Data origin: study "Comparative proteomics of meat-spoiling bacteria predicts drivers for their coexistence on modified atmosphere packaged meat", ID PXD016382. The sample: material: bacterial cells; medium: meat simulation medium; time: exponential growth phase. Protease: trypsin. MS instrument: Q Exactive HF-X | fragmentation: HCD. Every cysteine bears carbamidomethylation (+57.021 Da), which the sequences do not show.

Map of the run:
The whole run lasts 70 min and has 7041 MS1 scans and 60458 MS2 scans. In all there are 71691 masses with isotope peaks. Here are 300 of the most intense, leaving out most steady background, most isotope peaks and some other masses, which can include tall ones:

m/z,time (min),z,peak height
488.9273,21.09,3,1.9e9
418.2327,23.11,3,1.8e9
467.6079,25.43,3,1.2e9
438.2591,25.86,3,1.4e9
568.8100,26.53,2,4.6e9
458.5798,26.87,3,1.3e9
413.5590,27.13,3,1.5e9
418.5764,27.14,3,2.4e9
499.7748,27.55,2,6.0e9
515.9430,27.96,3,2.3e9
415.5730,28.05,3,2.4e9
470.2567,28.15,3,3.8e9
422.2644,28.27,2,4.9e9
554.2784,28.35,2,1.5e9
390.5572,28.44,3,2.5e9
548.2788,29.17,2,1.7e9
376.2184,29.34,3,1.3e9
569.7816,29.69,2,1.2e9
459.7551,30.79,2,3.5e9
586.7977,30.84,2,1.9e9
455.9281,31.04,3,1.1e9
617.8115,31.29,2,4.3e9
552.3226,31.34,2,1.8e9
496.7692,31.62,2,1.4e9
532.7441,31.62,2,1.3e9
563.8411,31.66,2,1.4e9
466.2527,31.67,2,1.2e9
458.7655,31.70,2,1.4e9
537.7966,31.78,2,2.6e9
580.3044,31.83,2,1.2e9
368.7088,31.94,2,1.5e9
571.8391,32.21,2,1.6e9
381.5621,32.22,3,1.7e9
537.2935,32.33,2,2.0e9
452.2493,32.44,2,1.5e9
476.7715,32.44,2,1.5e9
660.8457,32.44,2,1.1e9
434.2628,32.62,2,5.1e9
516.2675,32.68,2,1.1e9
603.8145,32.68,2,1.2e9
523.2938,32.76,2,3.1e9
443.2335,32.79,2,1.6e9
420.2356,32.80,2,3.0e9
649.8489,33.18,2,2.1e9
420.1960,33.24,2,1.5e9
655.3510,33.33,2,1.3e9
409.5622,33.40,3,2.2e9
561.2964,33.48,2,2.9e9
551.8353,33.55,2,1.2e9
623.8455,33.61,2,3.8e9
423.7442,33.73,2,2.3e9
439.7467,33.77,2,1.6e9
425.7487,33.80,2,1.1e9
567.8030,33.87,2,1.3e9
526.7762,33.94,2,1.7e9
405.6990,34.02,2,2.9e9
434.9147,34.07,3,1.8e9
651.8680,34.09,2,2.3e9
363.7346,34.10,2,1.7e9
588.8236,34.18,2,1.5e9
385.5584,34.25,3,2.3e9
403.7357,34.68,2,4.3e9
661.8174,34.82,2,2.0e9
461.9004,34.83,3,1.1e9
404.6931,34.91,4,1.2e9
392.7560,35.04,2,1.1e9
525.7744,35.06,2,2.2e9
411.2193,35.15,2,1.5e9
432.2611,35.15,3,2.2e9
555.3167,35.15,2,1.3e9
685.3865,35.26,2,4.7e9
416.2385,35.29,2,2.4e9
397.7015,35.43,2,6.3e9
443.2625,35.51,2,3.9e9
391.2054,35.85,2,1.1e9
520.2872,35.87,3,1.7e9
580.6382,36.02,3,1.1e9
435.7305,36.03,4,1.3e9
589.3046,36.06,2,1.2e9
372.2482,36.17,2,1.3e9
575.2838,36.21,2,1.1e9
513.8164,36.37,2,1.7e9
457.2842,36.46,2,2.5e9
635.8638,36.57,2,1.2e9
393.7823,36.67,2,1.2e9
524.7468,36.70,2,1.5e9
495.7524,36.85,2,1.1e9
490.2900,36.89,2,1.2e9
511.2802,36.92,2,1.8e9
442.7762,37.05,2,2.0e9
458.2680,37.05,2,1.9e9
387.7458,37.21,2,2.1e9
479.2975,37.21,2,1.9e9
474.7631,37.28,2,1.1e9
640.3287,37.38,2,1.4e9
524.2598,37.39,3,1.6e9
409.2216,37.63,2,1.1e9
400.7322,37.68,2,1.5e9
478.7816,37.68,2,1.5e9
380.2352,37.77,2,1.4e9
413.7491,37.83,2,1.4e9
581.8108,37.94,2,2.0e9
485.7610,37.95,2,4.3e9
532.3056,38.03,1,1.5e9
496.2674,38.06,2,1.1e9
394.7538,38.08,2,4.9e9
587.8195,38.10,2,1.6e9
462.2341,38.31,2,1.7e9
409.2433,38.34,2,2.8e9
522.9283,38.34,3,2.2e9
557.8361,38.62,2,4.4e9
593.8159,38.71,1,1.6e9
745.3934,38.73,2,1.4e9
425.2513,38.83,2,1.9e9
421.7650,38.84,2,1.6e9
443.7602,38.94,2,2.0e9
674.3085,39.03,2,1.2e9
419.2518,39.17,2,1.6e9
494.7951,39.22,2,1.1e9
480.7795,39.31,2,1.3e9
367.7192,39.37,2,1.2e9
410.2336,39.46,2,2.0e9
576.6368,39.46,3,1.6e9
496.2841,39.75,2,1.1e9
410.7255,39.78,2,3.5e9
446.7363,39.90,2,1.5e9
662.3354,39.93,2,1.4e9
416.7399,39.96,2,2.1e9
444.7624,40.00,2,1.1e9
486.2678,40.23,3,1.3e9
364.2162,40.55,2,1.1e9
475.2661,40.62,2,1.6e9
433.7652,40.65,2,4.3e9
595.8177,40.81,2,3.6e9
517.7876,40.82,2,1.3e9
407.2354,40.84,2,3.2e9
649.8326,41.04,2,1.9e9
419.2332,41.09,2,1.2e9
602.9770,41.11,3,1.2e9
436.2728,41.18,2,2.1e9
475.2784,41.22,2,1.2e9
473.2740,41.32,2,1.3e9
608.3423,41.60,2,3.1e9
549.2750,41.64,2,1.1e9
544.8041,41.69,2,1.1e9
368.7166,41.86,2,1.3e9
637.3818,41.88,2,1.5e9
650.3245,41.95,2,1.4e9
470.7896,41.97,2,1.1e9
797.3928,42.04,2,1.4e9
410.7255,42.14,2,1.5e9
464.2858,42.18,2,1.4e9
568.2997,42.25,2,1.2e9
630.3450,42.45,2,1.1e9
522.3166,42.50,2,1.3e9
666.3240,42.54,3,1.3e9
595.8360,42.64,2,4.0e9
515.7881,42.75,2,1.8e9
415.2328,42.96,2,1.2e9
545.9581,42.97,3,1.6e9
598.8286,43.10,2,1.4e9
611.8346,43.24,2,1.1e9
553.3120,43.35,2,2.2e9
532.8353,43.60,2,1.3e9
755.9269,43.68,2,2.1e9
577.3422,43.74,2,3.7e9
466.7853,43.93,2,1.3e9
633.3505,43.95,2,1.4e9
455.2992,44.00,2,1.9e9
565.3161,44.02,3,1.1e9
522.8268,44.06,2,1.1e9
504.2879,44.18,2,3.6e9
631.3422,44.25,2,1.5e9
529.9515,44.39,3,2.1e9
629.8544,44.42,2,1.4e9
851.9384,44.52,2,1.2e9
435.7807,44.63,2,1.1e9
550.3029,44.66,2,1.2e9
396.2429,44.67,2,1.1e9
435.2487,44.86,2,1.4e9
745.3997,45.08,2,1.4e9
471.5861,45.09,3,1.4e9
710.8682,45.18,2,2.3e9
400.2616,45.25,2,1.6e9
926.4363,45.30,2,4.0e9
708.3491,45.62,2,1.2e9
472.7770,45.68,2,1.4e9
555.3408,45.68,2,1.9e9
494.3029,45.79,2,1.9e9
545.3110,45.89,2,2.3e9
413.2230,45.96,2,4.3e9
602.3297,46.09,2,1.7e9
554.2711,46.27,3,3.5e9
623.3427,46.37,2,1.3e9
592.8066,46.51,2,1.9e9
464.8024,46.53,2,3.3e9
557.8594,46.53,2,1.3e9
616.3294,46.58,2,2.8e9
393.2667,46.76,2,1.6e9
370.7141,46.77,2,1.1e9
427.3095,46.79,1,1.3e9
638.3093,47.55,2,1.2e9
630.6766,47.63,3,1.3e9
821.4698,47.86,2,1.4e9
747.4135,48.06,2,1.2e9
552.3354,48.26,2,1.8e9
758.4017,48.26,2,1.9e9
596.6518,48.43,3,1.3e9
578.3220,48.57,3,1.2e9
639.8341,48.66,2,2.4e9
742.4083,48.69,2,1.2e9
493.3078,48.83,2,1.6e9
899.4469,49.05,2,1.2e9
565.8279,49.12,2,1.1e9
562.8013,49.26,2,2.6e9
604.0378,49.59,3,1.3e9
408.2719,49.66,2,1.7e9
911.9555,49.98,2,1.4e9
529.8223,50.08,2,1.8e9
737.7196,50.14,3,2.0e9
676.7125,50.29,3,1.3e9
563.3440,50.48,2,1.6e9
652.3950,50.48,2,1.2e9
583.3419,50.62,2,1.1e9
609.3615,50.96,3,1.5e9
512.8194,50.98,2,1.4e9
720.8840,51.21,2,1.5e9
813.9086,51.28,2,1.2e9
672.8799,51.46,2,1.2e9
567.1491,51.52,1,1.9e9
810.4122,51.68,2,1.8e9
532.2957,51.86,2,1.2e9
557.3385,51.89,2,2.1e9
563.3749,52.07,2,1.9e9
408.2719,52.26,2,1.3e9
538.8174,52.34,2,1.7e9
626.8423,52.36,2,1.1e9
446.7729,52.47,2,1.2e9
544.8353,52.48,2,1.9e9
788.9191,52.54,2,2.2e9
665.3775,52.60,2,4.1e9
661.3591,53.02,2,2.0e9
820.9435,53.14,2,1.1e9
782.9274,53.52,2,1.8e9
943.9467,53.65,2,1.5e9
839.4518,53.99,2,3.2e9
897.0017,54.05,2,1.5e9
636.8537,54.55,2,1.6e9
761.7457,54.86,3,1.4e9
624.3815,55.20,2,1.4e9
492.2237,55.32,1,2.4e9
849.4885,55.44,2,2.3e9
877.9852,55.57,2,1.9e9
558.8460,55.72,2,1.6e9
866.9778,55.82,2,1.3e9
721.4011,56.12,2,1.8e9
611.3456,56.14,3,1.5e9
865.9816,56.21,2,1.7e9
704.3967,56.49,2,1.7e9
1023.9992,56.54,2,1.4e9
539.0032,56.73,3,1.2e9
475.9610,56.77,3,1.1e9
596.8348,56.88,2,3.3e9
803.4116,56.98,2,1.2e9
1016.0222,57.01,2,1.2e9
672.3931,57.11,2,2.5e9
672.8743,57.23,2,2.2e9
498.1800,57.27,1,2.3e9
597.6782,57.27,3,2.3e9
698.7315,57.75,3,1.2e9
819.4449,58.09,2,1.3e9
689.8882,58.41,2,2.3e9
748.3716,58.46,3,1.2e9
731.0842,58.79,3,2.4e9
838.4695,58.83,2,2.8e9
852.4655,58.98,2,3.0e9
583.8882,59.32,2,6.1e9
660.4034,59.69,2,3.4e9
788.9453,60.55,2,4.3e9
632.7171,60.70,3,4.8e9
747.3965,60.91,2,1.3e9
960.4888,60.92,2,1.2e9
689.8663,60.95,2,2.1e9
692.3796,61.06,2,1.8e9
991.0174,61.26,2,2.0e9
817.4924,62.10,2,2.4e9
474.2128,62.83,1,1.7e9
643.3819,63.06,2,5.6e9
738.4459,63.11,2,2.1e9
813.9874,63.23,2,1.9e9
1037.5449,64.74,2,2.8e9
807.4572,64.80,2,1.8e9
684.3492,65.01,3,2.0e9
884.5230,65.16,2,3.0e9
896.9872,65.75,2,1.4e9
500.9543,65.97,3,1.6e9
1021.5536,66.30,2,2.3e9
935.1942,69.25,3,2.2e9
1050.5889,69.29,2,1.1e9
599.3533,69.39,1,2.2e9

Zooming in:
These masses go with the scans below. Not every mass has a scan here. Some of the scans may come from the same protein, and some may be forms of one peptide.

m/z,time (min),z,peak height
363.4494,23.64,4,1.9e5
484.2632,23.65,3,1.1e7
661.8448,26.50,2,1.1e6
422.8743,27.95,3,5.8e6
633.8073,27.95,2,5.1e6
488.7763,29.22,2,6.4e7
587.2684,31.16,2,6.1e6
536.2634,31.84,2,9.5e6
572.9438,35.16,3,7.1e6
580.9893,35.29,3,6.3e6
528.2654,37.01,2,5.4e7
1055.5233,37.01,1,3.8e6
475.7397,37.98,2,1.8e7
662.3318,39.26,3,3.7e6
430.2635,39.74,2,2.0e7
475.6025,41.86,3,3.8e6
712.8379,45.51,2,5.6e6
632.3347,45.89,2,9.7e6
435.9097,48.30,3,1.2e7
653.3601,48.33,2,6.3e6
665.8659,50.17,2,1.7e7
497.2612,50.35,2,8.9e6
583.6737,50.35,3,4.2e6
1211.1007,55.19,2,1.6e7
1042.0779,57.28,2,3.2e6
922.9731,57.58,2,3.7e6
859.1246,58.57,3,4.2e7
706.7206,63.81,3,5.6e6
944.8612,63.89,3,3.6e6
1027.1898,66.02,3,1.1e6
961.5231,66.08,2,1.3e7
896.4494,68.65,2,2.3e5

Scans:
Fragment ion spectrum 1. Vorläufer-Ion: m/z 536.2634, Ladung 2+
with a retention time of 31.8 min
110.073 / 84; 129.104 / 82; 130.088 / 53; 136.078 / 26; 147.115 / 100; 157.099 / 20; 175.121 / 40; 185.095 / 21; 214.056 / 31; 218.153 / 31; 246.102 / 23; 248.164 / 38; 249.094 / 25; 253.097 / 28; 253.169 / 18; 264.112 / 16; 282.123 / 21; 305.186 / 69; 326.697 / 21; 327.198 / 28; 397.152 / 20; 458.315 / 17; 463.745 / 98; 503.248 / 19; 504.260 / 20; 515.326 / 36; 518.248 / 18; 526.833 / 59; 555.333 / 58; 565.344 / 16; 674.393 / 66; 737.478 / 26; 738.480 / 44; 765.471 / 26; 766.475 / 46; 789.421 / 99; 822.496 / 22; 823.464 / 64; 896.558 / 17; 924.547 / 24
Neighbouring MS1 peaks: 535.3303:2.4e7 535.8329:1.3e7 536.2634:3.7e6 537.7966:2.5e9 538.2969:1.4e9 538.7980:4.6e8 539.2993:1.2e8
Match: TM[Oxidation]EEYAIAK - very strong
Source protein: UDP-N-acetylmuramoyl-L-alanyl-D-glutamate--2,6-diaminopimelate ligase (murE, A0A1D2LWG4)
Interpreted peaks:
ion	m/z
y1	147.115
y2	218.153
y5	565.344
b2	249.094
y1-NH3	130.088
Y immonium	136.078

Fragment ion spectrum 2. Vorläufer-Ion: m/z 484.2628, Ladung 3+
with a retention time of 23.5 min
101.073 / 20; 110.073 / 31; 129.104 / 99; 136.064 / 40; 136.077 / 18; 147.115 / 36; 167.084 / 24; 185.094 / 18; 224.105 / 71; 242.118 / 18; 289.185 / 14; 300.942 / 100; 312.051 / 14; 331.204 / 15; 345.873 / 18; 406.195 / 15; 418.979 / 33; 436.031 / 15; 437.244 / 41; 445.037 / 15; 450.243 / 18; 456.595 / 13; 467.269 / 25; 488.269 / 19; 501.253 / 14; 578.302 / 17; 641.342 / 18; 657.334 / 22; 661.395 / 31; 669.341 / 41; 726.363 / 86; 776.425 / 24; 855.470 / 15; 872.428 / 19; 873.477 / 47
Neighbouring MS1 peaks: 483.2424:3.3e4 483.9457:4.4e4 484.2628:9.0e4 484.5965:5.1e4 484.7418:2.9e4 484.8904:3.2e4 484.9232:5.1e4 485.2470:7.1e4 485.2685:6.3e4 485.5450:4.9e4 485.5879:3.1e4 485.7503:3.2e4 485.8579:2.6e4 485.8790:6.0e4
Match: KAYSQPDGSEIKK - strong
Source protein: Fructose-1,6-bisphosphatase class 3 (fbp, A0A1D2LZ08)
Interpreted peaks:
ion	m/z
y1	147.115
y6	661.395
y6²⁺	331.204
y7	776.425
y8	873.477
y8²⁺	437.244
b4	450.243
b5	578.302
y1-H2O	129.104
y8-H2O	855.470
b6-H2O	657.334
Q immonium	101.073
Y immonium	136.077

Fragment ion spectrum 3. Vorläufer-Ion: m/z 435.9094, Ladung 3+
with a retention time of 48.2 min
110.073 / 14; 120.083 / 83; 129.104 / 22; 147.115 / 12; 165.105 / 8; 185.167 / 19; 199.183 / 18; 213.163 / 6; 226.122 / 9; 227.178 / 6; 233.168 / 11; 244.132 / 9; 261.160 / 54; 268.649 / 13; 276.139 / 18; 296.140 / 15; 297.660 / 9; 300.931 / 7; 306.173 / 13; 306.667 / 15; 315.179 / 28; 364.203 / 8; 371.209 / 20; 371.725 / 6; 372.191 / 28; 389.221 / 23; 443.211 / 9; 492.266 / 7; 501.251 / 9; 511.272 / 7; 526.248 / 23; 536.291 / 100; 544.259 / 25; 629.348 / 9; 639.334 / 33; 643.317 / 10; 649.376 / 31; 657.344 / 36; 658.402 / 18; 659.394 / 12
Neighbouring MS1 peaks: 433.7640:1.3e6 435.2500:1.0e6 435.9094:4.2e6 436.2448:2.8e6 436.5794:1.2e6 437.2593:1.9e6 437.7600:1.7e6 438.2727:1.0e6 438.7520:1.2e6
Match: GTHFTLLFQNK - very strong
Source protein: UDP-N-acetylmuramoyl-L-alanyl-D-glutamate--2,6-diaminopimelate ligase (murE, A0A1D2LWG4)
Interpreted peaks:
ion	m/z
y1	147.115
y2	261.160
y3	389.221
y4	536.291
y4²⁺	268.649
y5	649.376
b3	296.140
b4	443.211
b5	544.259
b6	657.344
y1-H2O	129.104
y2-NH3	244.132
y3-H2O	371.209
y3-NH3	372.191
b5-H2O	526.248
b6-H2O	639.334
a6	629.348
internal LL-CO	199.183
internal LL	227.178
internal FQ	276.139
H immonium	110.073
F immonium	120.083

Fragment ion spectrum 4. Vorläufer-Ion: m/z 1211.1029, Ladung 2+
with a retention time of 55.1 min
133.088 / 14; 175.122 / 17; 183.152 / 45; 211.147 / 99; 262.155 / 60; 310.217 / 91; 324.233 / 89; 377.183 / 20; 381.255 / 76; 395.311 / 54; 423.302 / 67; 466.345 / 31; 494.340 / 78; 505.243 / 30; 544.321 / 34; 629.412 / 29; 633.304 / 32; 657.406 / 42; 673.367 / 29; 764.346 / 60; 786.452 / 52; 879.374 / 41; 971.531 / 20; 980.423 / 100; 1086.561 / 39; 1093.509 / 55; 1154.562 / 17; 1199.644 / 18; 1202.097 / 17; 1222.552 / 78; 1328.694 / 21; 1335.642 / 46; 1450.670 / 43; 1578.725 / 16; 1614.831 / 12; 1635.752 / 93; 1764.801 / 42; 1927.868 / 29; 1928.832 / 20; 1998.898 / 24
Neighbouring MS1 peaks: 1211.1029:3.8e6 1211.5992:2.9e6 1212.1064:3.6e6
Match: LPLVAYEGQDIEITDMQQDSR - very strong
Source protein: UDP-N-acetylmuramoyl-L-alanyl-D-glutamate--2,6-diaminopimelate ligase (murE, A0A1D2LWG4)
Interpreted peaks:
ion	m/z
y1	175.122
y2	262.155
y3	377.183
y4	505.243
y5	633.304
y6	764.346
y7	879.374
y8	980.423
y9	1093.509
y10	1222.552
y11	1335.642
y12	1450.670
y13	1578.725
y14	1635.752
y15	1764.801
y16	1927.868
y17	1998.898
y20²⁺	1154.562
b2	211.147
b3	324.233
b4	423.302
b5	494.340
b6	657.406
b7	786.452
b9	971.531
b10	1086.561
b11	1199.644
b12	1328.694
a2	183.152
a5	466.345
a6	629.412
precursor-H2O²⁺	1202.097
internal PLV	310.217
internal PLVA	381.255
internal PLVAY	544.321
internal PLVAYE	673.367

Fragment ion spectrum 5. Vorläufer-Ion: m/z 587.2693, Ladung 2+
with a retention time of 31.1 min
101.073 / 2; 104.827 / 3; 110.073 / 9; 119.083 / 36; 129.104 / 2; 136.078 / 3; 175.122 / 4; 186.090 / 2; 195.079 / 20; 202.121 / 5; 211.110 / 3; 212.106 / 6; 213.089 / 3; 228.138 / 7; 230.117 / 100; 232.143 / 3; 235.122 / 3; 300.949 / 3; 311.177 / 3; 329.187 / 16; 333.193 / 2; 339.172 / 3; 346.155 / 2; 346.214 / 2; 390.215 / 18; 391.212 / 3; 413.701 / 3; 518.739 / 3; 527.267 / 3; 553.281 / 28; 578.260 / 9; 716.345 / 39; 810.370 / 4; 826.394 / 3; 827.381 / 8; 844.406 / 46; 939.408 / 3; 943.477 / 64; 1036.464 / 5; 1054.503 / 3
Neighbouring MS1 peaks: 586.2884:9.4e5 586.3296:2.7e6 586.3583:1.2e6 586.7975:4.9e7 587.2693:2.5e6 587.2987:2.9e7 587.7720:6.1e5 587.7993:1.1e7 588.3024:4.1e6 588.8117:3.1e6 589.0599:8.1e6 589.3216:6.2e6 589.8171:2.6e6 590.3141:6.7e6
Match: HPEFNMENR - strong
Source protein: Fructose-1,6-bisphosphatase class 3 (fbp, A0A1D2LZ08)
Interpreted peaks:
ion	m/z
y1	175.122
y6	810.370
y7	939.408
y8	1036.464
y8²⁺	518.739
b2	235.122
b3-H2O	346.155
precursor-H2O²⁺	578.260
H immonium	110.073
Likely co-fragmented peptide: TQVQYYGTGR (2+), giving b2 230.117, y2 232.143, b3 329.187, y3 333.193, y4 390.215, y5 553.281, y6 716.345, y7 844.406, y8 943.477

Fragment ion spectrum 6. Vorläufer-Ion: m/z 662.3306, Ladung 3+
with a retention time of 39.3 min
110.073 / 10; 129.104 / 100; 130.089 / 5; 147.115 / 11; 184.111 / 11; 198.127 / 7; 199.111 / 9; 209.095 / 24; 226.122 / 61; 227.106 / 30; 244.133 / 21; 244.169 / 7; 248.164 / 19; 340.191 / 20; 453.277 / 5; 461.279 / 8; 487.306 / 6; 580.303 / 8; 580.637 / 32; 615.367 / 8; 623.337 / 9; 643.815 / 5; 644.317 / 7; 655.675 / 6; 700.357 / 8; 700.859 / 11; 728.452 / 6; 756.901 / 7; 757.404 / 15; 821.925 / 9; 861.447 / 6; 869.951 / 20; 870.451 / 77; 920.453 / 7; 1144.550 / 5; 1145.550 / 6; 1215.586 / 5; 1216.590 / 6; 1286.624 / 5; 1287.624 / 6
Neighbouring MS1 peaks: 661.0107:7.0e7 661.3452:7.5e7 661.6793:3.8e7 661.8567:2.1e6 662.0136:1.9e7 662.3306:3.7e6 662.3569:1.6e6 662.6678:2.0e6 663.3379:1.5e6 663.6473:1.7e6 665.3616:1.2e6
Match: TQEHAEETTTELQQIAR - weak
Source protein: Fructose-1,6-bisphosphatase class 3 (fbp, A0A1D2LZ08), if the peptide is right
Interpreted peaks:
ion	m/z
y4	487.306
y5	615.367
y6	728.452
y12-H2O²⁺	700.859
H immonium	110.073

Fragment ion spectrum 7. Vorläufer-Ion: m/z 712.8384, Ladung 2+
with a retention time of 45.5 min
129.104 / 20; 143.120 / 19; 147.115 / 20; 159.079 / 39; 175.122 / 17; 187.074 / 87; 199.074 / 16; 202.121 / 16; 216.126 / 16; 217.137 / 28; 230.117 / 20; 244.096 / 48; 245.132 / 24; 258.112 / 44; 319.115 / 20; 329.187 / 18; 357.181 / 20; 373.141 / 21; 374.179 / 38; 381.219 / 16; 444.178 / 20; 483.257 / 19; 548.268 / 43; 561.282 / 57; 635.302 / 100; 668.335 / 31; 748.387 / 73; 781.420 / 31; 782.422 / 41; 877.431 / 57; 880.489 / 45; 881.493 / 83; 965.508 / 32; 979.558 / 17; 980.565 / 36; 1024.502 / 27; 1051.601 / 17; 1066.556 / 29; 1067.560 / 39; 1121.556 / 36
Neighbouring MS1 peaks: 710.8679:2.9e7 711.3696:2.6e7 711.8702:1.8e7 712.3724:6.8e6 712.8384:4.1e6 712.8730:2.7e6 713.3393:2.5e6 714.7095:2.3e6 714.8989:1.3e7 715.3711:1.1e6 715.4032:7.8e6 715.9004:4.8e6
Match: ESSPFELSGGQMR - very strong
Source protein: Energy-coupling factor transporter ATP-binding protein EcfA2 (ecfAB, A0A1D2KUS5)
Interpreted peaks:
ion	m/z
y1	175.122
y5	548.268
y6	635.302
y7	748.387
y8	877.431
y9	1024.502
y10	1121.556
y10²⁺	561.282
b2-H2O	199.074
internal PFE	374.179

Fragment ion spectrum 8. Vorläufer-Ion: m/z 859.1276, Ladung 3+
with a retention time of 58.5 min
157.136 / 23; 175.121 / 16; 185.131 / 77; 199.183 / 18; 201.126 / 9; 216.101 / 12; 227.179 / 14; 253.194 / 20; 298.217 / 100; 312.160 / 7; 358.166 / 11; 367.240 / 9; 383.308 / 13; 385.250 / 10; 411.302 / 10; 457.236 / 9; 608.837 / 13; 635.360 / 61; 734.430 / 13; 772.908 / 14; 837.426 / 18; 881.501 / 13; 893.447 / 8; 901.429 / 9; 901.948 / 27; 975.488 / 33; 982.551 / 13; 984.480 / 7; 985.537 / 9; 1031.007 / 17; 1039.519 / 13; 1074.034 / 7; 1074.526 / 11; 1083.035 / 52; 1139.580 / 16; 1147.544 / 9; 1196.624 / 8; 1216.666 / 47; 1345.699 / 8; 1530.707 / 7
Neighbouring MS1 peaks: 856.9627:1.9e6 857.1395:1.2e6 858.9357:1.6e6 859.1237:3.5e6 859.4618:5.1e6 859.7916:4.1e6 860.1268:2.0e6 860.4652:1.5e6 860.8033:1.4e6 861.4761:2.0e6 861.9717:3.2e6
Match: LALLSQFEEAQEPHTFVPSYIR - very strong
Source protein: tRNA (Adenosine(37)-N6)-threonylcarbamoyltransferase complex dimerization subunit type 1 TsaB (tsaB, A0A1D2L2W7)
Interpreted peaks:
ion	m/z
y1	175.121
y5	635.360
y6	734.430
y7	881.501
y8	982.551
y10	1216.666
y10²⁺	608.837
y11	1345.699
y13²⁺	772.908
y14²⁺	837.426
y15²⁺	901.948
y16²⁺	975.488
y17²⁺	1039.519
y18²⁺	1083.035
y19²⁺	1139.580
b2	185.131
b3	298.217
b4	411.302
y15-NH3²⁺	893.447
y17-NH3²⁺	1031.007
y18-H2O²⁺	1074.034
y18-NH3²⁺	1074.526
a2	157.136
a4	383.308
internal LL-CO	199.183
internal LS	201.126
internal SQ	216.101
internal LL	227.179
internal ALLS	385.250

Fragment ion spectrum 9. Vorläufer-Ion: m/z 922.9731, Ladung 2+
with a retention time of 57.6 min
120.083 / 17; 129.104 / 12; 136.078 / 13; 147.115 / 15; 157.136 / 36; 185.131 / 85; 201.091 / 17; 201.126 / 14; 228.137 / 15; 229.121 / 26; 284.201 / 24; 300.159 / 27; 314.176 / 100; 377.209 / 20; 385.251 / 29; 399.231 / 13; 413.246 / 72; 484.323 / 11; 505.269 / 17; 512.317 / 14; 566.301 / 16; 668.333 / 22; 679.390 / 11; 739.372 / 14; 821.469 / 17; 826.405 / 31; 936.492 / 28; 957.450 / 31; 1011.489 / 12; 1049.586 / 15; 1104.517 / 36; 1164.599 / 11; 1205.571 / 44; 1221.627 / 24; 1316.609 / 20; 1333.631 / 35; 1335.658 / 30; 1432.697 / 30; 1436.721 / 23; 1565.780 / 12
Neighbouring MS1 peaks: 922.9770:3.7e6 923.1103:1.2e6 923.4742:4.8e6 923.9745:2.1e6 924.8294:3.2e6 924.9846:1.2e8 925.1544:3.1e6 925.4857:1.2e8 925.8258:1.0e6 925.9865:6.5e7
Match: LAEVVQTFMSAYQTEK - very strong
Source protein: ATP-dependent helicase/nuclease subunit A (addA, A0A291KE63)
Interpreted peaks:
ion	m/z
y1	147.115
y3	377.209
y4	505.269
y5	668.333
y6	739.372
y7	826.405
y8	957.450
y9	1104.517
y10	1205.571
y11	1333.631
y12	1432.697
b2	185.131
b3	314.176
b4	413.246
b5	512.317
y1-H2O	129.104
y11-NH3	1316.609
a2	157.136
a4	385.251
a5	484.323
internal AE	201.091
internal EV-CO	201.126
internal VQ	228.137
internal EV	229.121
internal AEV	300.159
internal AEVV	399.231
F immonium	120.083
Y immonium	136.078

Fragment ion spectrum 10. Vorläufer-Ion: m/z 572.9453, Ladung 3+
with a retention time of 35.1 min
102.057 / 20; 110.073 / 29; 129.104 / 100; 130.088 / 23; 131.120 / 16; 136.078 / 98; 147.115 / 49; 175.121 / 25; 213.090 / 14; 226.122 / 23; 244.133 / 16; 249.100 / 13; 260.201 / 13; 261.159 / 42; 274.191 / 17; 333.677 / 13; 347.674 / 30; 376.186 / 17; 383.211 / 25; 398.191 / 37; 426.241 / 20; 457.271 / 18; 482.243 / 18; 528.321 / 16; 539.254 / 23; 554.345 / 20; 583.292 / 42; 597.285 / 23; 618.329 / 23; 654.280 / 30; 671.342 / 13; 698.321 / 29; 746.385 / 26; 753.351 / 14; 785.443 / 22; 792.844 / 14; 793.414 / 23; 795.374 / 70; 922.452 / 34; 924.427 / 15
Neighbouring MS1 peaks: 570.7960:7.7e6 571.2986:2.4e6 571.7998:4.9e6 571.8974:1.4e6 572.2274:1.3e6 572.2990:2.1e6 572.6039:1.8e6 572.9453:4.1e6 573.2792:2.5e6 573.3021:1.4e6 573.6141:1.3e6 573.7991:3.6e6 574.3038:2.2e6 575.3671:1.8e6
Match: YNRYPVEPDTSGYR - very strong
Source protein: ATP-dependent helicase/nuclease subunit A (addA, A0A291KE63)
Interpreted peaks:
ion	m/z
y1	175.121
y4	482.243
y5	583.292
y6	698.321
y7	795.374
y7²⁺	398.191
y8	924.427
b4	597.285
b5²⁺	347.674
b6	793.414
b7	922.452
E immonium	102.057
Y immonium	136.078
Likely co-fragmented peptide: IQQHYYEVDYDNK (3+), giving y1 147.115, y2 261.159, y3 376.186, y4 539.254, y5 654.280, y6 753.351

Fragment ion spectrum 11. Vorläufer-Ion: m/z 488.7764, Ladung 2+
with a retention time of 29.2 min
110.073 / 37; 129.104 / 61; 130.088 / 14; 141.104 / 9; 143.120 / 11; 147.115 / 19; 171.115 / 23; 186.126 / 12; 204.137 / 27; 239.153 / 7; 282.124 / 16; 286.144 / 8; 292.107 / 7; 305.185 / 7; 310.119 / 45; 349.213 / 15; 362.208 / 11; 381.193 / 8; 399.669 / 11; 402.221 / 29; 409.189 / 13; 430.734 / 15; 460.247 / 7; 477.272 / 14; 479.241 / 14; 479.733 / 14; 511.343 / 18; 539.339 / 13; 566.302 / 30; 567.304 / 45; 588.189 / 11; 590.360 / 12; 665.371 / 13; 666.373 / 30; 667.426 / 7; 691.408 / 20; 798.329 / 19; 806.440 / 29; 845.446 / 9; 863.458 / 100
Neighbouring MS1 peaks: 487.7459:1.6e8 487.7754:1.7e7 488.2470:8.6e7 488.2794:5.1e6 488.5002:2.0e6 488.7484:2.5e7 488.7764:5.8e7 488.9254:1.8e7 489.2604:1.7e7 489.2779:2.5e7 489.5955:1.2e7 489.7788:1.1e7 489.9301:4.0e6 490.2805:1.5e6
Match: IGDTIQTTK - very strong
Source protein: UDP-N-acetylmuramoyl-L-alanyl-D-glutamate--2,6-diaminopimelate ligase (murE, A0A1D2LWG4)
Interpreted peaks:
ion	m/z
y1	147.115
y3	349.213
y4	477.272
y5	590.360
y6	691.408
y7	806.440
y8	863.458
b2	171.115
b3	286.144
y1-H2O	129.104
y1-NH3	130.088
y4-NH3	460.247
y8-H2O	845.446
a2	143.120

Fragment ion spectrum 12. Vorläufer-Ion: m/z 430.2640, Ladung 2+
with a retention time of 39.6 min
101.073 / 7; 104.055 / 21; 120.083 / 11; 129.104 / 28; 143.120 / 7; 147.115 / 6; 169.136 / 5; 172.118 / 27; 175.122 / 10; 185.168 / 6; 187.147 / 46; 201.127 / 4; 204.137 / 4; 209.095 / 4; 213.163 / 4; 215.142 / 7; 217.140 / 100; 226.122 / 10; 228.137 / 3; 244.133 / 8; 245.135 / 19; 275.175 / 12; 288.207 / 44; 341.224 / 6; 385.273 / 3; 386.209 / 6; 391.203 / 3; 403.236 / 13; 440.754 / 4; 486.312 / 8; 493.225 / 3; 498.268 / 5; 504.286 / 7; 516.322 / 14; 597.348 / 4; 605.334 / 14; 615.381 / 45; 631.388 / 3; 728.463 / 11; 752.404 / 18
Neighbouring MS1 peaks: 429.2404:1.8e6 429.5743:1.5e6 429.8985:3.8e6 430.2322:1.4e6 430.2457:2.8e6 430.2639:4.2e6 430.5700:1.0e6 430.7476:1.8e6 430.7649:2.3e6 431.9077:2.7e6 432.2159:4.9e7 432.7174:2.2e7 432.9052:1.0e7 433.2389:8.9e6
Match: MIVLQAGK - very strong
Source protein: Energy-coupling factor transporter ATP-binding protein EcfA2 (ecfAB, A0A1D2KUS5)
Interpreted peaks:
ion	m/z
y1	147.115
y2	204.137
y3	275.175
y4	403.236
y5	516.322
b2	245.135
y1-H2O	129.104
y4-NH3	386.209
a2	217.140
internal IV-CO	185.168
internal IV	213.163
internal VLQ	341.224
Q immonium	101.073
M immonium	104.055

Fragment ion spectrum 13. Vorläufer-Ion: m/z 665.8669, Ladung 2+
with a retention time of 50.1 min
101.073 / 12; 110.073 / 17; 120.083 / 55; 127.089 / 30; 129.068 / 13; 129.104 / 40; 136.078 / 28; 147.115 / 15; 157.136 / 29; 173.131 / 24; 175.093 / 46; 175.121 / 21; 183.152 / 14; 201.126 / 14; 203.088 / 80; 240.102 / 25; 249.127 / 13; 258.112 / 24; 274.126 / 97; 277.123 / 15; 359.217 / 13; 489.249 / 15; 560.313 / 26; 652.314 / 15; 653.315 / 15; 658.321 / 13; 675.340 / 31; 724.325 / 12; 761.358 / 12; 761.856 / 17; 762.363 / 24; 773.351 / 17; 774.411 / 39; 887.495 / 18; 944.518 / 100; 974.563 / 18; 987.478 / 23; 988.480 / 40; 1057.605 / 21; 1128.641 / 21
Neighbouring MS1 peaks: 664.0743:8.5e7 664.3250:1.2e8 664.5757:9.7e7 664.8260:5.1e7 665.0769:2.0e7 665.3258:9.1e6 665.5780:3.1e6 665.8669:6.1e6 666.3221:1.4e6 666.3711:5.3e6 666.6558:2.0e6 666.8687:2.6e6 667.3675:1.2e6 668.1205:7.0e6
Match: AMAIGLVDGNEIK - very strong
Source protein: tRNA (Adenosine(37)-N6)-threonylcarbamoyltransferase complex dimerization subunit type 1 TsaB (tsaB, A0A1D2L2W7)
Interpreted peaks:
ion	m/z
y1	147.115
y5	560.313
y6	675.340
y7	774.411
y8	887.495
y9	944.518
y10	1057.605
y11	1128.641
b2	203.088
b3	274.126
y1-H2O	129.104
a2	175.093

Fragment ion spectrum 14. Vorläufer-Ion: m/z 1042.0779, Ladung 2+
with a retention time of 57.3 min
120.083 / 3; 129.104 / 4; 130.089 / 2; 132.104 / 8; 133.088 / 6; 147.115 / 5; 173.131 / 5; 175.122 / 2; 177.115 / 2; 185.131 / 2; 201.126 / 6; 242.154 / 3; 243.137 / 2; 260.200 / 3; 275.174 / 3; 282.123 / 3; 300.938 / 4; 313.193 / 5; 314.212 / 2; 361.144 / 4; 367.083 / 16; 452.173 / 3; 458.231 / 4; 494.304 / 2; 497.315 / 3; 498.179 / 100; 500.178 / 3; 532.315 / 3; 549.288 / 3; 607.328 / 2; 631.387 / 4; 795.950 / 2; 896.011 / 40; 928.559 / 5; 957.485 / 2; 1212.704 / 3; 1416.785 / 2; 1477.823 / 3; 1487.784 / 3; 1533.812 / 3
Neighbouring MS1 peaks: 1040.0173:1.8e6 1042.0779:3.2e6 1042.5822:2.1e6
Match: AIQIAVSEAQEDDVILIAGK - strong
Source protein: UDP-N-acetylmuramoyl-L-alanyl-D-glutamate--2,6-diaminopimelate ligase (murE, A0A1D2LWG4)
Interpreted peaks:
ion	m/z
y1	147.115
y3	275.174
y14	1487.784
b2	185.131
b3	313.193
b5	497.315
y1-H2O	129.104
y1-NH3	130.089

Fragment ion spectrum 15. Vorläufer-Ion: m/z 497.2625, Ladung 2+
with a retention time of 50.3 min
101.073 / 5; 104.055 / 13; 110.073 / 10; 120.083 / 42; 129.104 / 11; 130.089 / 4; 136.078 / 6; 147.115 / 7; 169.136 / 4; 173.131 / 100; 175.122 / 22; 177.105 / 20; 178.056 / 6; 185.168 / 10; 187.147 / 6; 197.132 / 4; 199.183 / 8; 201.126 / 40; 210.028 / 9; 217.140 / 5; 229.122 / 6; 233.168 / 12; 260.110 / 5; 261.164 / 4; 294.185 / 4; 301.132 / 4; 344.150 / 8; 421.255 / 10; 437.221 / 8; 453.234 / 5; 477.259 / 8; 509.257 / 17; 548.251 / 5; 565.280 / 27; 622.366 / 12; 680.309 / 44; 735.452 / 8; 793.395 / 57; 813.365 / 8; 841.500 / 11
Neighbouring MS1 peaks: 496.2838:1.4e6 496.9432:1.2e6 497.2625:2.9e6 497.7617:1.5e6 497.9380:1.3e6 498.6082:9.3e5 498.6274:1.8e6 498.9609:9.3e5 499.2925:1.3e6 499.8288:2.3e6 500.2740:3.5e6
Match: SLLDQFDR - very strong
Source protein: Fructose-1,6-bisphosphatase class 3 (fbp, A0A1D2LZ08)
Interpreted peaks:
ion	m/z
y1	175.122
y3	437.221
y4	565.280
y5	680.309
y6	793.395
b2	201.126
y4-NH3	548.251
a2	173.131
internal LD	229.122
Q immonium	101.073
F immonium	120.083

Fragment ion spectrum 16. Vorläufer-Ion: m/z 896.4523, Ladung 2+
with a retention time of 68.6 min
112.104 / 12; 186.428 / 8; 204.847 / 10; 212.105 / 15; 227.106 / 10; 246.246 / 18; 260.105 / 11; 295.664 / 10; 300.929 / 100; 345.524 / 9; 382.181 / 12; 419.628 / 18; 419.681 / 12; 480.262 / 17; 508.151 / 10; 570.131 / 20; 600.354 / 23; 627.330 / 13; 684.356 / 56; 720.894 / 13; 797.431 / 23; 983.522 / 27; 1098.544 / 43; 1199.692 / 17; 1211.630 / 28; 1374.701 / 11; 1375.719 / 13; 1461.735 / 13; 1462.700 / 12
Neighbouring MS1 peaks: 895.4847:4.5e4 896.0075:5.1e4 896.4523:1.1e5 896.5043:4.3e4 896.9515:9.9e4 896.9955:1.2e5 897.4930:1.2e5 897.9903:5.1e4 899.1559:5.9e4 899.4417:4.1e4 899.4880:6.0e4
Match: ASATSYLDWIGFAFSR - very strong
Source protein: ATP-dependent helicase/nuclease subunit A (addA, A0A291KE63)
Interpreted peaks:
ion	m/z
y4	480.262
y5	627.330
y6	684.356
y7	797.431
y8	983.522
y9	1098.544
y10	1211.630
y11	1374.701
y12	1461.735
b3-H2O	212.105

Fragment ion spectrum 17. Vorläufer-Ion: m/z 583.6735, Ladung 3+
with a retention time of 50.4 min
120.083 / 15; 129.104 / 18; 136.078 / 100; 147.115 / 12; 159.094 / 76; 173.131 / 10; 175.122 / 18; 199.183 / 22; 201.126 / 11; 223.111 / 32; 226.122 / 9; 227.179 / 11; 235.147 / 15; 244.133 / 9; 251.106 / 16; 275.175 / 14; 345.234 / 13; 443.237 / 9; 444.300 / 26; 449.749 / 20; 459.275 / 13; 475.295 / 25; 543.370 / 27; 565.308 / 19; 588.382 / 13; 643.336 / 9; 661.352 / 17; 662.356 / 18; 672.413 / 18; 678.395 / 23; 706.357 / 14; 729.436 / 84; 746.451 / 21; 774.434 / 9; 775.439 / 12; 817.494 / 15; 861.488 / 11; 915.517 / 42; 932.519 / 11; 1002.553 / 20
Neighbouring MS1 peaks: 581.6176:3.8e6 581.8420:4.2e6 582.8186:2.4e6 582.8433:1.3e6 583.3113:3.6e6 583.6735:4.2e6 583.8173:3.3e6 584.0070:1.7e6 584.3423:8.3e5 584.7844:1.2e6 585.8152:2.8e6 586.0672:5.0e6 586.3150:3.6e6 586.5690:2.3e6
Match: LLDKIDYAAGTISIAGK - very strong
Source protein: Fructose-1,6-bisphosphatase class 3 (fbp, A0A1D2LZ08)
Interpreted peaks:
ion	m/z
y1	147.115
y3	275.175
y5	475.295
y6	588.382
y8	746.451
y9	817.494
b2	227.179
b7	861.488
b8	932.519
y1-H2O	129.104
a2	199.183
Y immonium	136.078
Likely co-fragmented peptide: YSWGEVVAVR (2+), giving y1 175.122, b2 251.106, y4 444.300, y5 543.370, y6 672.413, y7 729.436, y8 915.517, y9 1002.553

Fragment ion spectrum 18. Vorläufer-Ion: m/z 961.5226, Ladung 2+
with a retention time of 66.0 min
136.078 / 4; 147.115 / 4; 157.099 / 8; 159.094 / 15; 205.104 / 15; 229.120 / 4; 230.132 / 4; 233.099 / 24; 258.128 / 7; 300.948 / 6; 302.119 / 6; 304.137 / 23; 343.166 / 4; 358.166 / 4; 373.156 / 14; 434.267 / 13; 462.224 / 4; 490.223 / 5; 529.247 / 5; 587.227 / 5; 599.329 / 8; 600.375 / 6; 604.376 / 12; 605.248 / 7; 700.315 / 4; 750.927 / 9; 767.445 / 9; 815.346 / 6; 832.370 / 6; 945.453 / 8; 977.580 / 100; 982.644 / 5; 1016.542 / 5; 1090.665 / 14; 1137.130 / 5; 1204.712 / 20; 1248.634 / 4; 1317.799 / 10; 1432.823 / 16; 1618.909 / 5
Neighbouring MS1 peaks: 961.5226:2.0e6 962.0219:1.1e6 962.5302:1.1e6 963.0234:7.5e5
Match: TMAWDLNIPLYGISSLK - very strong
Source protein: tRNA (Adenosine(37)-N6)-threonylcarbamoyltransferase complex dimerization subunit type 1 TsaB (tsaB, A0A1D2L2W7)
Interpreted peaks:
ion	m/z
y1	147.115
y4	434.267
y6	604.376
y7	767.445
y9	977.580
y10	1090.665
y11	1204.712
y12	1317.799
y13	1432.823
y14	1618.909
b2	233.099
b3	304.137
b4	490.223
b5	605.248
b7	832.370
b7-NH3	815.346
a2	205.104
a4	462.224
internal DL	229.120
internal AW-CO	230.132
internal AW	258.128
internal WD	302.119
internal DLN	343.166
internal AWD	373.156
internal WDLN	529.247
Y immonium	136.078
W immonium	159.094

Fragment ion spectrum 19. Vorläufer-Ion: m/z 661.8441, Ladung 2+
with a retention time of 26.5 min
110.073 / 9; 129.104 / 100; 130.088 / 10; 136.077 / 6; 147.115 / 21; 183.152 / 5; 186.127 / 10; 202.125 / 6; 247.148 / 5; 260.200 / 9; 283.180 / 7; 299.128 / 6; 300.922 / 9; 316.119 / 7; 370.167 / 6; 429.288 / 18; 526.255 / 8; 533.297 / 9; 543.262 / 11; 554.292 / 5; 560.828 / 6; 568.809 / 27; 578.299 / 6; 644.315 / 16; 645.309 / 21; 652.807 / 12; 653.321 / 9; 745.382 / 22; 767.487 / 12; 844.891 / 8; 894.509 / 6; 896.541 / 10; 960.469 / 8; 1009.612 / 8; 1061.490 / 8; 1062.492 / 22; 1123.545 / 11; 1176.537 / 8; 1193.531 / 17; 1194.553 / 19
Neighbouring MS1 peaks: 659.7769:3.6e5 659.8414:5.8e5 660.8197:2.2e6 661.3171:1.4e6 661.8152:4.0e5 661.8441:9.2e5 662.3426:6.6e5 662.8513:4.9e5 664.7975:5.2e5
Against scan 2, this peptide measures about 128.09 Da lighter. The peaks in common include that scan's b5 and y1. Moved by the same mass: scan 2's y6 to 533.297 (y5 here), y8 to 745.382 (y7 here).
Match: KAYSQPDGSEIK - very strong
Source protein: Fructose-1,6-bisphosphatase class 3 (fbp, A0A1D2LZ08)
Interpreted peaks:
ion	m/z
y1	147.115
y2	260.200
y5	533.297
y7	745.382
y9	960.469
y10	1123.545
y11	1194.553
b5	578.299
b11	1176.537
y1-H2O	129.104
y1-NH3	130.088
precursor-NH3²⁺	653.321
Y immonium	136.077

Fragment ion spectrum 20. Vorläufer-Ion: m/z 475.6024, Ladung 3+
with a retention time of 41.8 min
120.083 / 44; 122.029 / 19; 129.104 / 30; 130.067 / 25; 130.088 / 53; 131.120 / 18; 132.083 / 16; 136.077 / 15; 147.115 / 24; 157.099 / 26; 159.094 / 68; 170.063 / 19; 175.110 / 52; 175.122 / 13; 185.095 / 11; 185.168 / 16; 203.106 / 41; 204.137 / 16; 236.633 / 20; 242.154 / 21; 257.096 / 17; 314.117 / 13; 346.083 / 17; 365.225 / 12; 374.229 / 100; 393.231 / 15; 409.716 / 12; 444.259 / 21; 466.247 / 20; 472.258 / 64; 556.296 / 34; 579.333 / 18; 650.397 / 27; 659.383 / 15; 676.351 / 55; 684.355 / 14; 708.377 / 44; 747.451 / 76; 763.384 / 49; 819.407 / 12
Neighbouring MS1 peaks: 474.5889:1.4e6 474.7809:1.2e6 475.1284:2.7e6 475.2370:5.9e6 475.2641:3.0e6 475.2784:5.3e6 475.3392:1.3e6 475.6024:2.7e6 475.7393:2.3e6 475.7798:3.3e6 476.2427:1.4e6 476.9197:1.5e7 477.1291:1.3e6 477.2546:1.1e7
Match: TKQPTIAQYAFR at M+1 - weak
Source protein: ATP-dependent helicase/nuclease subunit A (addA, A0A291KE63), if the peptide is right
Interpreted peaks:
ion	m/z
y1	175.122
y3	393.231
y4	556.296
y5	684.355
F immonium	120.083
Y immonium	136.077

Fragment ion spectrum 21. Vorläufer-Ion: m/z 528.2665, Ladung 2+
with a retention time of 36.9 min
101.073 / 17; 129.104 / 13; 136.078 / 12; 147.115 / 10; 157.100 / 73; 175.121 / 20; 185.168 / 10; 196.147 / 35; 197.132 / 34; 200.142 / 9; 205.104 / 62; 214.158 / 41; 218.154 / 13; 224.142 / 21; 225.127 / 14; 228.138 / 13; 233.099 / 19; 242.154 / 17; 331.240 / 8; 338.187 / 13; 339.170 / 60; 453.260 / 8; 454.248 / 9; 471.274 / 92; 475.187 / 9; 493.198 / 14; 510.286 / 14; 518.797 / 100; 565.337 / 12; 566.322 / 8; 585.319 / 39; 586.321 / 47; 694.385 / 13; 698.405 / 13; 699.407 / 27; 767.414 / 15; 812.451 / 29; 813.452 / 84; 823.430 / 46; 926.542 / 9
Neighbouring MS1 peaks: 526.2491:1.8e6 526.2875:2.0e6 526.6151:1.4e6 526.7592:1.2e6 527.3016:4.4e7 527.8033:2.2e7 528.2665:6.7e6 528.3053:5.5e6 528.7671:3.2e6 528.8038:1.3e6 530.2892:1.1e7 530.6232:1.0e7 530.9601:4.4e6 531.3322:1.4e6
Relative to scan 1, this peptide measures about 15.99 Da lighter. Shared peaks include that scan's y1, y2 and y5. Moved by the same mass: scan 1's b2 to 233.099.
Match: TMEEYAIAK - very strong
Source protein: UDP-N-acetylmuramoyl-L-alanyl-D-glutamate--2,6-diaminopimelate ligase (murE, A0A1D2LWG4)
Interpreted peaks:
ion	m/z
y1	147.115
y2	218.154
y3	331.240
y5	565.337
y6	694.385
y7	823.430
b2	233.099
y1-H2O	129.104
y2-H2O	200.142
a2	205.104
Y immonium	136.078
Likely co-fragmented peptide: QLNLNPAQR (2+), giving y1 175.121, b2 242.154, y4 471.274, y5 585.319, y6 698.405, y7 812.451

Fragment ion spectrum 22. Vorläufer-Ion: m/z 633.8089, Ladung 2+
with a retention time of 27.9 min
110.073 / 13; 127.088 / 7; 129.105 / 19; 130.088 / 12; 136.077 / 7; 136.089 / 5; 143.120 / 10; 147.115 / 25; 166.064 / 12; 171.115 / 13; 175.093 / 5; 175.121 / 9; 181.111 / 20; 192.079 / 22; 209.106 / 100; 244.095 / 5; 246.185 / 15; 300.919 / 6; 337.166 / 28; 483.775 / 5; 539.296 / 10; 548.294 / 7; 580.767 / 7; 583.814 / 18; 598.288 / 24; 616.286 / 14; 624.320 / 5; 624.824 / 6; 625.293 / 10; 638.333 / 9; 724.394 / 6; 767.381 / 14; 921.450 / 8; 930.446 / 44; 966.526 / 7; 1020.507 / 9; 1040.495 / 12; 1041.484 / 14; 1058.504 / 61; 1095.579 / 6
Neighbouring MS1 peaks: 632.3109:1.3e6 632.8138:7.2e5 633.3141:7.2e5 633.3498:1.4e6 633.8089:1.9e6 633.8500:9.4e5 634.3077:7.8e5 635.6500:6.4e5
Match: AHQYEQTSFR - very strong
Source protein: ATP-dependent helicase/nuclease subunit A (addA, A0A291KE63)
Interpreted peaks:
ion	m/z
y1	175.121
y5	638.333
y6	767.381
y7	930.446
y8	1058.504
y9²⁺	598.288
b2	209.106
b3	337.166
y8-H2O	1040.495
y8-NH3	1041.484
a2	181.111
precursor-NH3²⁺	625.293
H immonium	110.073
Y immonium	136.077
Likely co-fragmented peptide: VAENKDTYVVK (2+), giving y1 147.115, b2 171.115, y2 246.185, y6 724.394, b8 921.450, b9 1020.507, y9 1095.579

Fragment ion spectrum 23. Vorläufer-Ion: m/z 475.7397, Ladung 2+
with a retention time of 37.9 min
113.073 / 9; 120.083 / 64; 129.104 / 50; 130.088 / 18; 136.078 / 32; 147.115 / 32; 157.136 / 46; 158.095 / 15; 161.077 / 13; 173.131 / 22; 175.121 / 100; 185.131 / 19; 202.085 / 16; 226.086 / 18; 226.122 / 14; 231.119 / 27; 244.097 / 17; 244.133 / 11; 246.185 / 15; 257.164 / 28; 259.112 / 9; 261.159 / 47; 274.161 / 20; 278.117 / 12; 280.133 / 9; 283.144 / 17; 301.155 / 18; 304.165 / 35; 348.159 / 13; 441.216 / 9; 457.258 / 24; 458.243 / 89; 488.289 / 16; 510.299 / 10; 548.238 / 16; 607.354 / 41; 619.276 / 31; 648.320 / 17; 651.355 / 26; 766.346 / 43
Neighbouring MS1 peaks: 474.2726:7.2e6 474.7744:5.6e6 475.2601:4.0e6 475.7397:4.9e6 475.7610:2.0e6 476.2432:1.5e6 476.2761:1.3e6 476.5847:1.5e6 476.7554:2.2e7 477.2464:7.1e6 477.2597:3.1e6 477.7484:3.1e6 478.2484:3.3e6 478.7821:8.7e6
Match: ALFAEDER - very strong
Source protein: Energy-coupling factor transporter ATP-binding protein EcfA2 (ecfAB, A0A1D2KUS5)
Interpreted peaks:
ion	m/z
y1	175.121
y2	304.165
y4	548.238
y5	619.276
y6	766.346
b2	185.131
y1-NH3	158.095
a2	157.136
internal FAE	348.159
F immonium	120.083

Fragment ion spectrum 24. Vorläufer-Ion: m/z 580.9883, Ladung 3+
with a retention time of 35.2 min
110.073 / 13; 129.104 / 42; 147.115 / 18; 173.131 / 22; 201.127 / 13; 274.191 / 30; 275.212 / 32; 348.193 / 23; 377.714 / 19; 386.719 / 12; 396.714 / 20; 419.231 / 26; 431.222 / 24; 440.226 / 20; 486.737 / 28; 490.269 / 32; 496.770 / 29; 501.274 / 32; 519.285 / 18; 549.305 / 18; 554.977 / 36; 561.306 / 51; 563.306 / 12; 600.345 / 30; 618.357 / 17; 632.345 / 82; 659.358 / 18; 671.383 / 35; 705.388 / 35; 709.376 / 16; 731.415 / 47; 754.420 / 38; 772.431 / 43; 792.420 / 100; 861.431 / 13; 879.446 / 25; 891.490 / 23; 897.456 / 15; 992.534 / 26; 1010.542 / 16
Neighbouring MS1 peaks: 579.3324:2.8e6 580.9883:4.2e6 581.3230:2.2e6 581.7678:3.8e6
Match: AIHTTGQSTLVAAAAGSGK - very strong
Source protein: ATP-dependent helicase/nuclease subunit A (addA, A0A291KE63)
Interpreted peaks:
ion	m/z
y1	147.115
y4	348.193
y5	419.231
y6	490.269
y7	561.306
y8	632.345
y9	731.415
b7	709.376
b9	897.456
b10	1010.542
y1-H2O	129.104
b6-H2O	563.306
b9-H2O	879.446
b9-H2O²⁺	440.226
b10-H2O	992.534
b10-H2O²⁺	496.770
H immonium	110.073

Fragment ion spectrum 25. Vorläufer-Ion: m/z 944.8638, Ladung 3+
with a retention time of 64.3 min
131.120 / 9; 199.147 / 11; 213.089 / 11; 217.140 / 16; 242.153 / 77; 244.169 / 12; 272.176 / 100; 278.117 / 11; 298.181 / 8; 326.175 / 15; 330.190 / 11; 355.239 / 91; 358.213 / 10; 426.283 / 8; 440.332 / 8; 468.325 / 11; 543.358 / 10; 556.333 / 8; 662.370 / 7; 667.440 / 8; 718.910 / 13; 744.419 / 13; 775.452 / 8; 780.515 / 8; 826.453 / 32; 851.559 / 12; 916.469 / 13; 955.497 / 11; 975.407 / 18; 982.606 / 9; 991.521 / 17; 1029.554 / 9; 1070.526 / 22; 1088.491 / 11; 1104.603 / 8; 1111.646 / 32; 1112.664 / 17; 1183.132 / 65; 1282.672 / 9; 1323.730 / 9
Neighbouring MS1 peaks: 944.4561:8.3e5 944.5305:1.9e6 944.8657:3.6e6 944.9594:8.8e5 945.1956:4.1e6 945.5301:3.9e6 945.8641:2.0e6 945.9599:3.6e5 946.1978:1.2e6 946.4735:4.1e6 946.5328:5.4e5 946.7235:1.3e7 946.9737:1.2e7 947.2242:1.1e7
Match: RVAIAGVLAMEPDILVLDEPTAGLDPR at M+1 - strong
Source protein: Energy-coupling factor transporter ATP-binding protein EcfA2 (ecfAB, A0A1D2KUS5)
Interpreted peaks:
ion	m/z
y2	272.176
y8	826.453
y9	955.497
y10	1070.526
y12	1282.672
b7	667.440
b8	780.515
b9	851.559
b9²⁺	426.283
b10	982.606
b11	1111.646
b13	1323.730
b13²⁺	662.370
b14²⁺	718.910
b15²⁺	775.452
internal IAG	242.153
internal PDI	326.175
internal VAIA	355.239

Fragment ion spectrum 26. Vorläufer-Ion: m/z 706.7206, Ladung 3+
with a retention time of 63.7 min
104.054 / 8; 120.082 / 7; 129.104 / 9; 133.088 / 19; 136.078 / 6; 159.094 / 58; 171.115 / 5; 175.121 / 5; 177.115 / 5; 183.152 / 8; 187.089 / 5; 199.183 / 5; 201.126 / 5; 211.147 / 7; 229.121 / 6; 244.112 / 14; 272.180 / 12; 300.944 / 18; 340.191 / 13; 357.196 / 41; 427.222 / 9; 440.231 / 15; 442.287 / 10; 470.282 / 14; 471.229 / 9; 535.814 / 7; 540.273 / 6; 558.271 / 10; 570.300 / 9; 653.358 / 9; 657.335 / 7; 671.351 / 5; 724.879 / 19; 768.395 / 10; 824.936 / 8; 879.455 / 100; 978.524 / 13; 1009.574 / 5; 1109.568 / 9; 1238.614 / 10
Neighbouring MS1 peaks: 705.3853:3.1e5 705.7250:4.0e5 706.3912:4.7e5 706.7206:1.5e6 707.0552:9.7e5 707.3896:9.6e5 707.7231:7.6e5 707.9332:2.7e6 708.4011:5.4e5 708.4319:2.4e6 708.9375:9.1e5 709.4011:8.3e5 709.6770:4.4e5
Match: IGWIISPIEMVPELNNHR - very strong
Source protein: Aminotransferase (BTBSAS_250014, A0A2X0S2I4)
Interpreted peaks:
ion	m/z
y1	175.121
y4	540.273
y5	653.358
y7	879.455
y7²⁺	440.231
y8	978.524
y9	1109.568
y10	1238.614
y12²⁺	724.879
y13²⁺	768.395
y14²⁺	824.936
b2	171.115
b3	357.196
b4	470.282
a4	442.287
internal PI-CO	183.152
internal IS	201.126
internal PI	211.147
internal GW	244.112
internal PIE	340.191
internal SPIE	427.222
internal ELNN	471.229
internal PIEMV	570.300
M immonium	104.054
W immonium	159.094

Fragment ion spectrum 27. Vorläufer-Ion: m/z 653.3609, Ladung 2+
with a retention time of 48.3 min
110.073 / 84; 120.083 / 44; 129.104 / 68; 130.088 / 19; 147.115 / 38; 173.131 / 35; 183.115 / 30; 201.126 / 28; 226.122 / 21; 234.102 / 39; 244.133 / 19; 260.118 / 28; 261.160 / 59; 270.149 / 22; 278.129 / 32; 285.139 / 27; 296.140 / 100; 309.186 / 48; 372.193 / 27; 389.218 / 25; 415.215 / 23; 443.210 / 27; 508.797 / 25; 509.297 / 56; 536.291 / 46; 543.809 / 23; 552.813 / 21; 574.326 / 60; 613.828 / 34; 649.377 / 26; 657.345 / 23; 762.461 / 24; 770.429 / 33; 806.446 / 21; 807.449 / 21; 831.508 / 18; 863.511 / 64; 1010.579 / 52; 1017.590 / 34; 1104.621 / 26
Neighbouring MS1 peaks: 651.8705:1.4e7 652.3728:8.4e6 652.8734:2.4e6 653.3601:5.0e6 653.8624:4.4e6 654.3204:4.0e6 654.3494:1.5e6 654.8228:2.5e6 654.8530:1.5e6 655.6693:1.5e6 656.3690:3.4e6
Same neutral mass as scan 3, in a different charge state and at about the same time. Shared peaks include scan 3's b3, b4, b6, y1, y2, y3, y4 and y5.
Match: GTHFTLLFQNK - very strong
Source protein: UDP-N-acetylmuramoyl-L-alanyl-D-glutamate--2,6-diaminopimelate ligase (murE, A0A1D2LWG4)
Interpreted peaks:
ion	m/z
y1	147.115
y2	261.160
y3	389.218
y4	536.291
y5	649.377
y6	762.461
y7	863.511
y8	1010.579
y9²⁺	574.326
b3	296.140
b4	443.210
b6	657.345
b7	770.429
y1-H2O	129.104
y1-NH3	130.088
y2-NH3	244.133
y3-NH3	372.193
b3-H2O	278.129
a4	415.215
internal HF	285.139
H immonium	110.073
F immonium	120.083

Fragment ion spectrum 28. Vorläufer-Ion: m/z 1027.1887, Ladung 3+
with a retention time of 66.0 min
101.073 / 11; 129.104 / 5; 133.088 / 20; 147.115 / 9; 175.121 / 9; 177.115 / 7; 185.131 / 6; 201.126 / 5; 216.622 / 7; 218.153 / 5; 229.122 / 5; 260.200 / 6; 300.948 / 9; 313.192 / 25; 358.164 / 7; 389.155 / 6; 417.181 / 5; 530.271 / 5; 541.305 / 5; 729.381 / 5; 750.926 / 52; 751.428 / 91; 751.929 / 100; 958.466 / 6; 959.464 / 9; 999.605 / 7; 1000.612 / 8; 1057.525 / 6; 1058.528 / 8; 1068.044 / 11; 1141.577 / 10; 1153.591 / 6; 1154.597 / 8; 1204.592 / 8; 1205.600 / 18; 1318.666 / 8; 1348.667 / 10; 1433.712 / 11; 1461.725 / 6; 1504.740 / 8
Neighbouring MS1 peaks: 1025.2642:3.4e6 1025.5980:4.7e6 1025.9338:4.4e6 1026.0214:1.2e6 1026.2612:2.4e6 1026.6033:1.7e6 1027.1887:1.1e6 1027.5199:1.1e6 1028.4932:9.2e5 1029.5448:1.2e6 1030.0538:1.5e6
Match: no reliable match

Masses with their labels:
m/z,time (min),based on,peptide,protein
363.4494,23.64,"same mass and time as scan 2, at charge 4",KAYSQPDGSEIKK,fbp
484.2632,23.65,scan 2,KAYSQPDGSEIKK,fbp
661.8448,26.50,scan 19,KAYSQPDGSEIK,fbp
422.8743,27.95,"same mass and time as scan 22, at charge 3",AHQYEQTSFR,addA
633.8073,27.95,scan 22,AHQYEQTSFR,addA
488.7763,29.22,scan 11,IGDTIQTTK,murE
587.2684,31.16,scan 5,HPEFNMENR,fbp
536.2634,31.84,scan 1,TM[Oxidation]EEYAIAK,murE
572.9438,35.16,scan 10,YNRYPVEPDTSGYR,addA
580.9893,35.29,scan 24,AIHTTGQSTLVAAAAGSGK,addA
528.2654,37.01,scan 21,TMEEYAIAK,murE
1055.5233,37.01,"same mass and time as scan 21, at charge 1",TMEEYAIAK,murE
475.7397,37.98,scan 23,ALFAEDER,ecfAB
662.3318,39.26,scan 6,TQEHAEETTTELQQIAR (uncertain),"fbp, if the peptide is right"
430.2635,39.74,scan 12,MIVLQAGK,ecfAB
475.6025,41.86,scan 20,TKQPTIAQYAFR at M+1 (uncertain),"addA, if the peptide is right"
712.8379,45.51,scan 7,ESSPFELSGGQMR,ecfAB
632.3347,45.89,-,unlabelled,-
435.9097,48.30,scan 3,GTHFTLLFQNK,murE
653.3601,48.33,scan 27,GTHFTLLFQNK,murE
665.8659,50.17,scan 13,AMAIGLVDGNEIK,tsaB
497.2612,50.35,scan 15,SLLDQFDR,fbp
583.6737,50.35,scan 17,LLDKIDYAAGTISIAGK,fbp
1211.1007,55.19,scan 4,LPLVAYEGQDIEITDMQQDSR,murE
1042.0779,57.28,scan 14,AIQIAVSEAQEDDVILIAGK,murE
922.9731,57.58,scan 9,LAEVVQTFMSAYQTEK,addA
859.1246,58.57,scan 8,LALLSQFEEAQEPHTFVPSYIR,tsaB
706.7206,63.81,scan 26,IGWIISPIEMVPELNNHR,Aminotransferase (A0A2X0S2I4)
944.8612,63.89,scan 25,RVAIAGVLAMEPDILVLDEPTAGLDPR at M+1,ecfAB
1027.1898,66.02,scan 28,unlabelled,-
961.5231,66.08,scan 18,TMAWDLNIPLYGISSLK,tsaB
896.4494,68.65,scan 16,ASATSYLDWIGFAFSR,addA

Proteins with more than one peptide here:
- Scans 1, 3, 4, 11, 14, 21 and 27: 5 peptides of UDP-N-acetylmuramoyl-L-alanyl-D-glutamate--2,6-diaminopimelate ligase (murE, A0A1D2LWG4). These scans cover residues 10-30, 140-148, 209-217, 278-288 and 440-459 of its 488 residues.
- Scans 2, 5, 15, 17 and 19: 5 peptides of Fructose-1,6-bisphosphatase class 3 (fbp, A0A1D2LZ08). These scans cover residues 326-334, 336-352, 442-449 and 453-465 of its 656 residues. Scan 6 may belong here too.
- Scans 7, 12, 23 and 25: 4 peptides of Energy-coupling factor transporter ATP-binding protein EcfA2 (ecfAB, A0A1D2KUS5). These scans cover residues 140-179, 216-223 and 232-239 of its 290 residues.
- Scans 8, 13 and 18: 3 peptides of tRNA (Adenosine(37)-N6)-threonylcarbamoyltransferase complex dimerization subunit type 1 TsaB (tsaB, A0A1D2L2W7). These scans cover residues 12-24, 81-97 and 198-219 of its 234 residues.
- Scans 9, 10, 16, 22 and 24: 5 peptides of ATP-dependent helicase/nuclease subunit A (addA, A0A291KE63). These scans cover residues 33-51, 364-379, 479-492, 768-777 and 932-947 of its 1243 residues. Scan 20 may belong here too.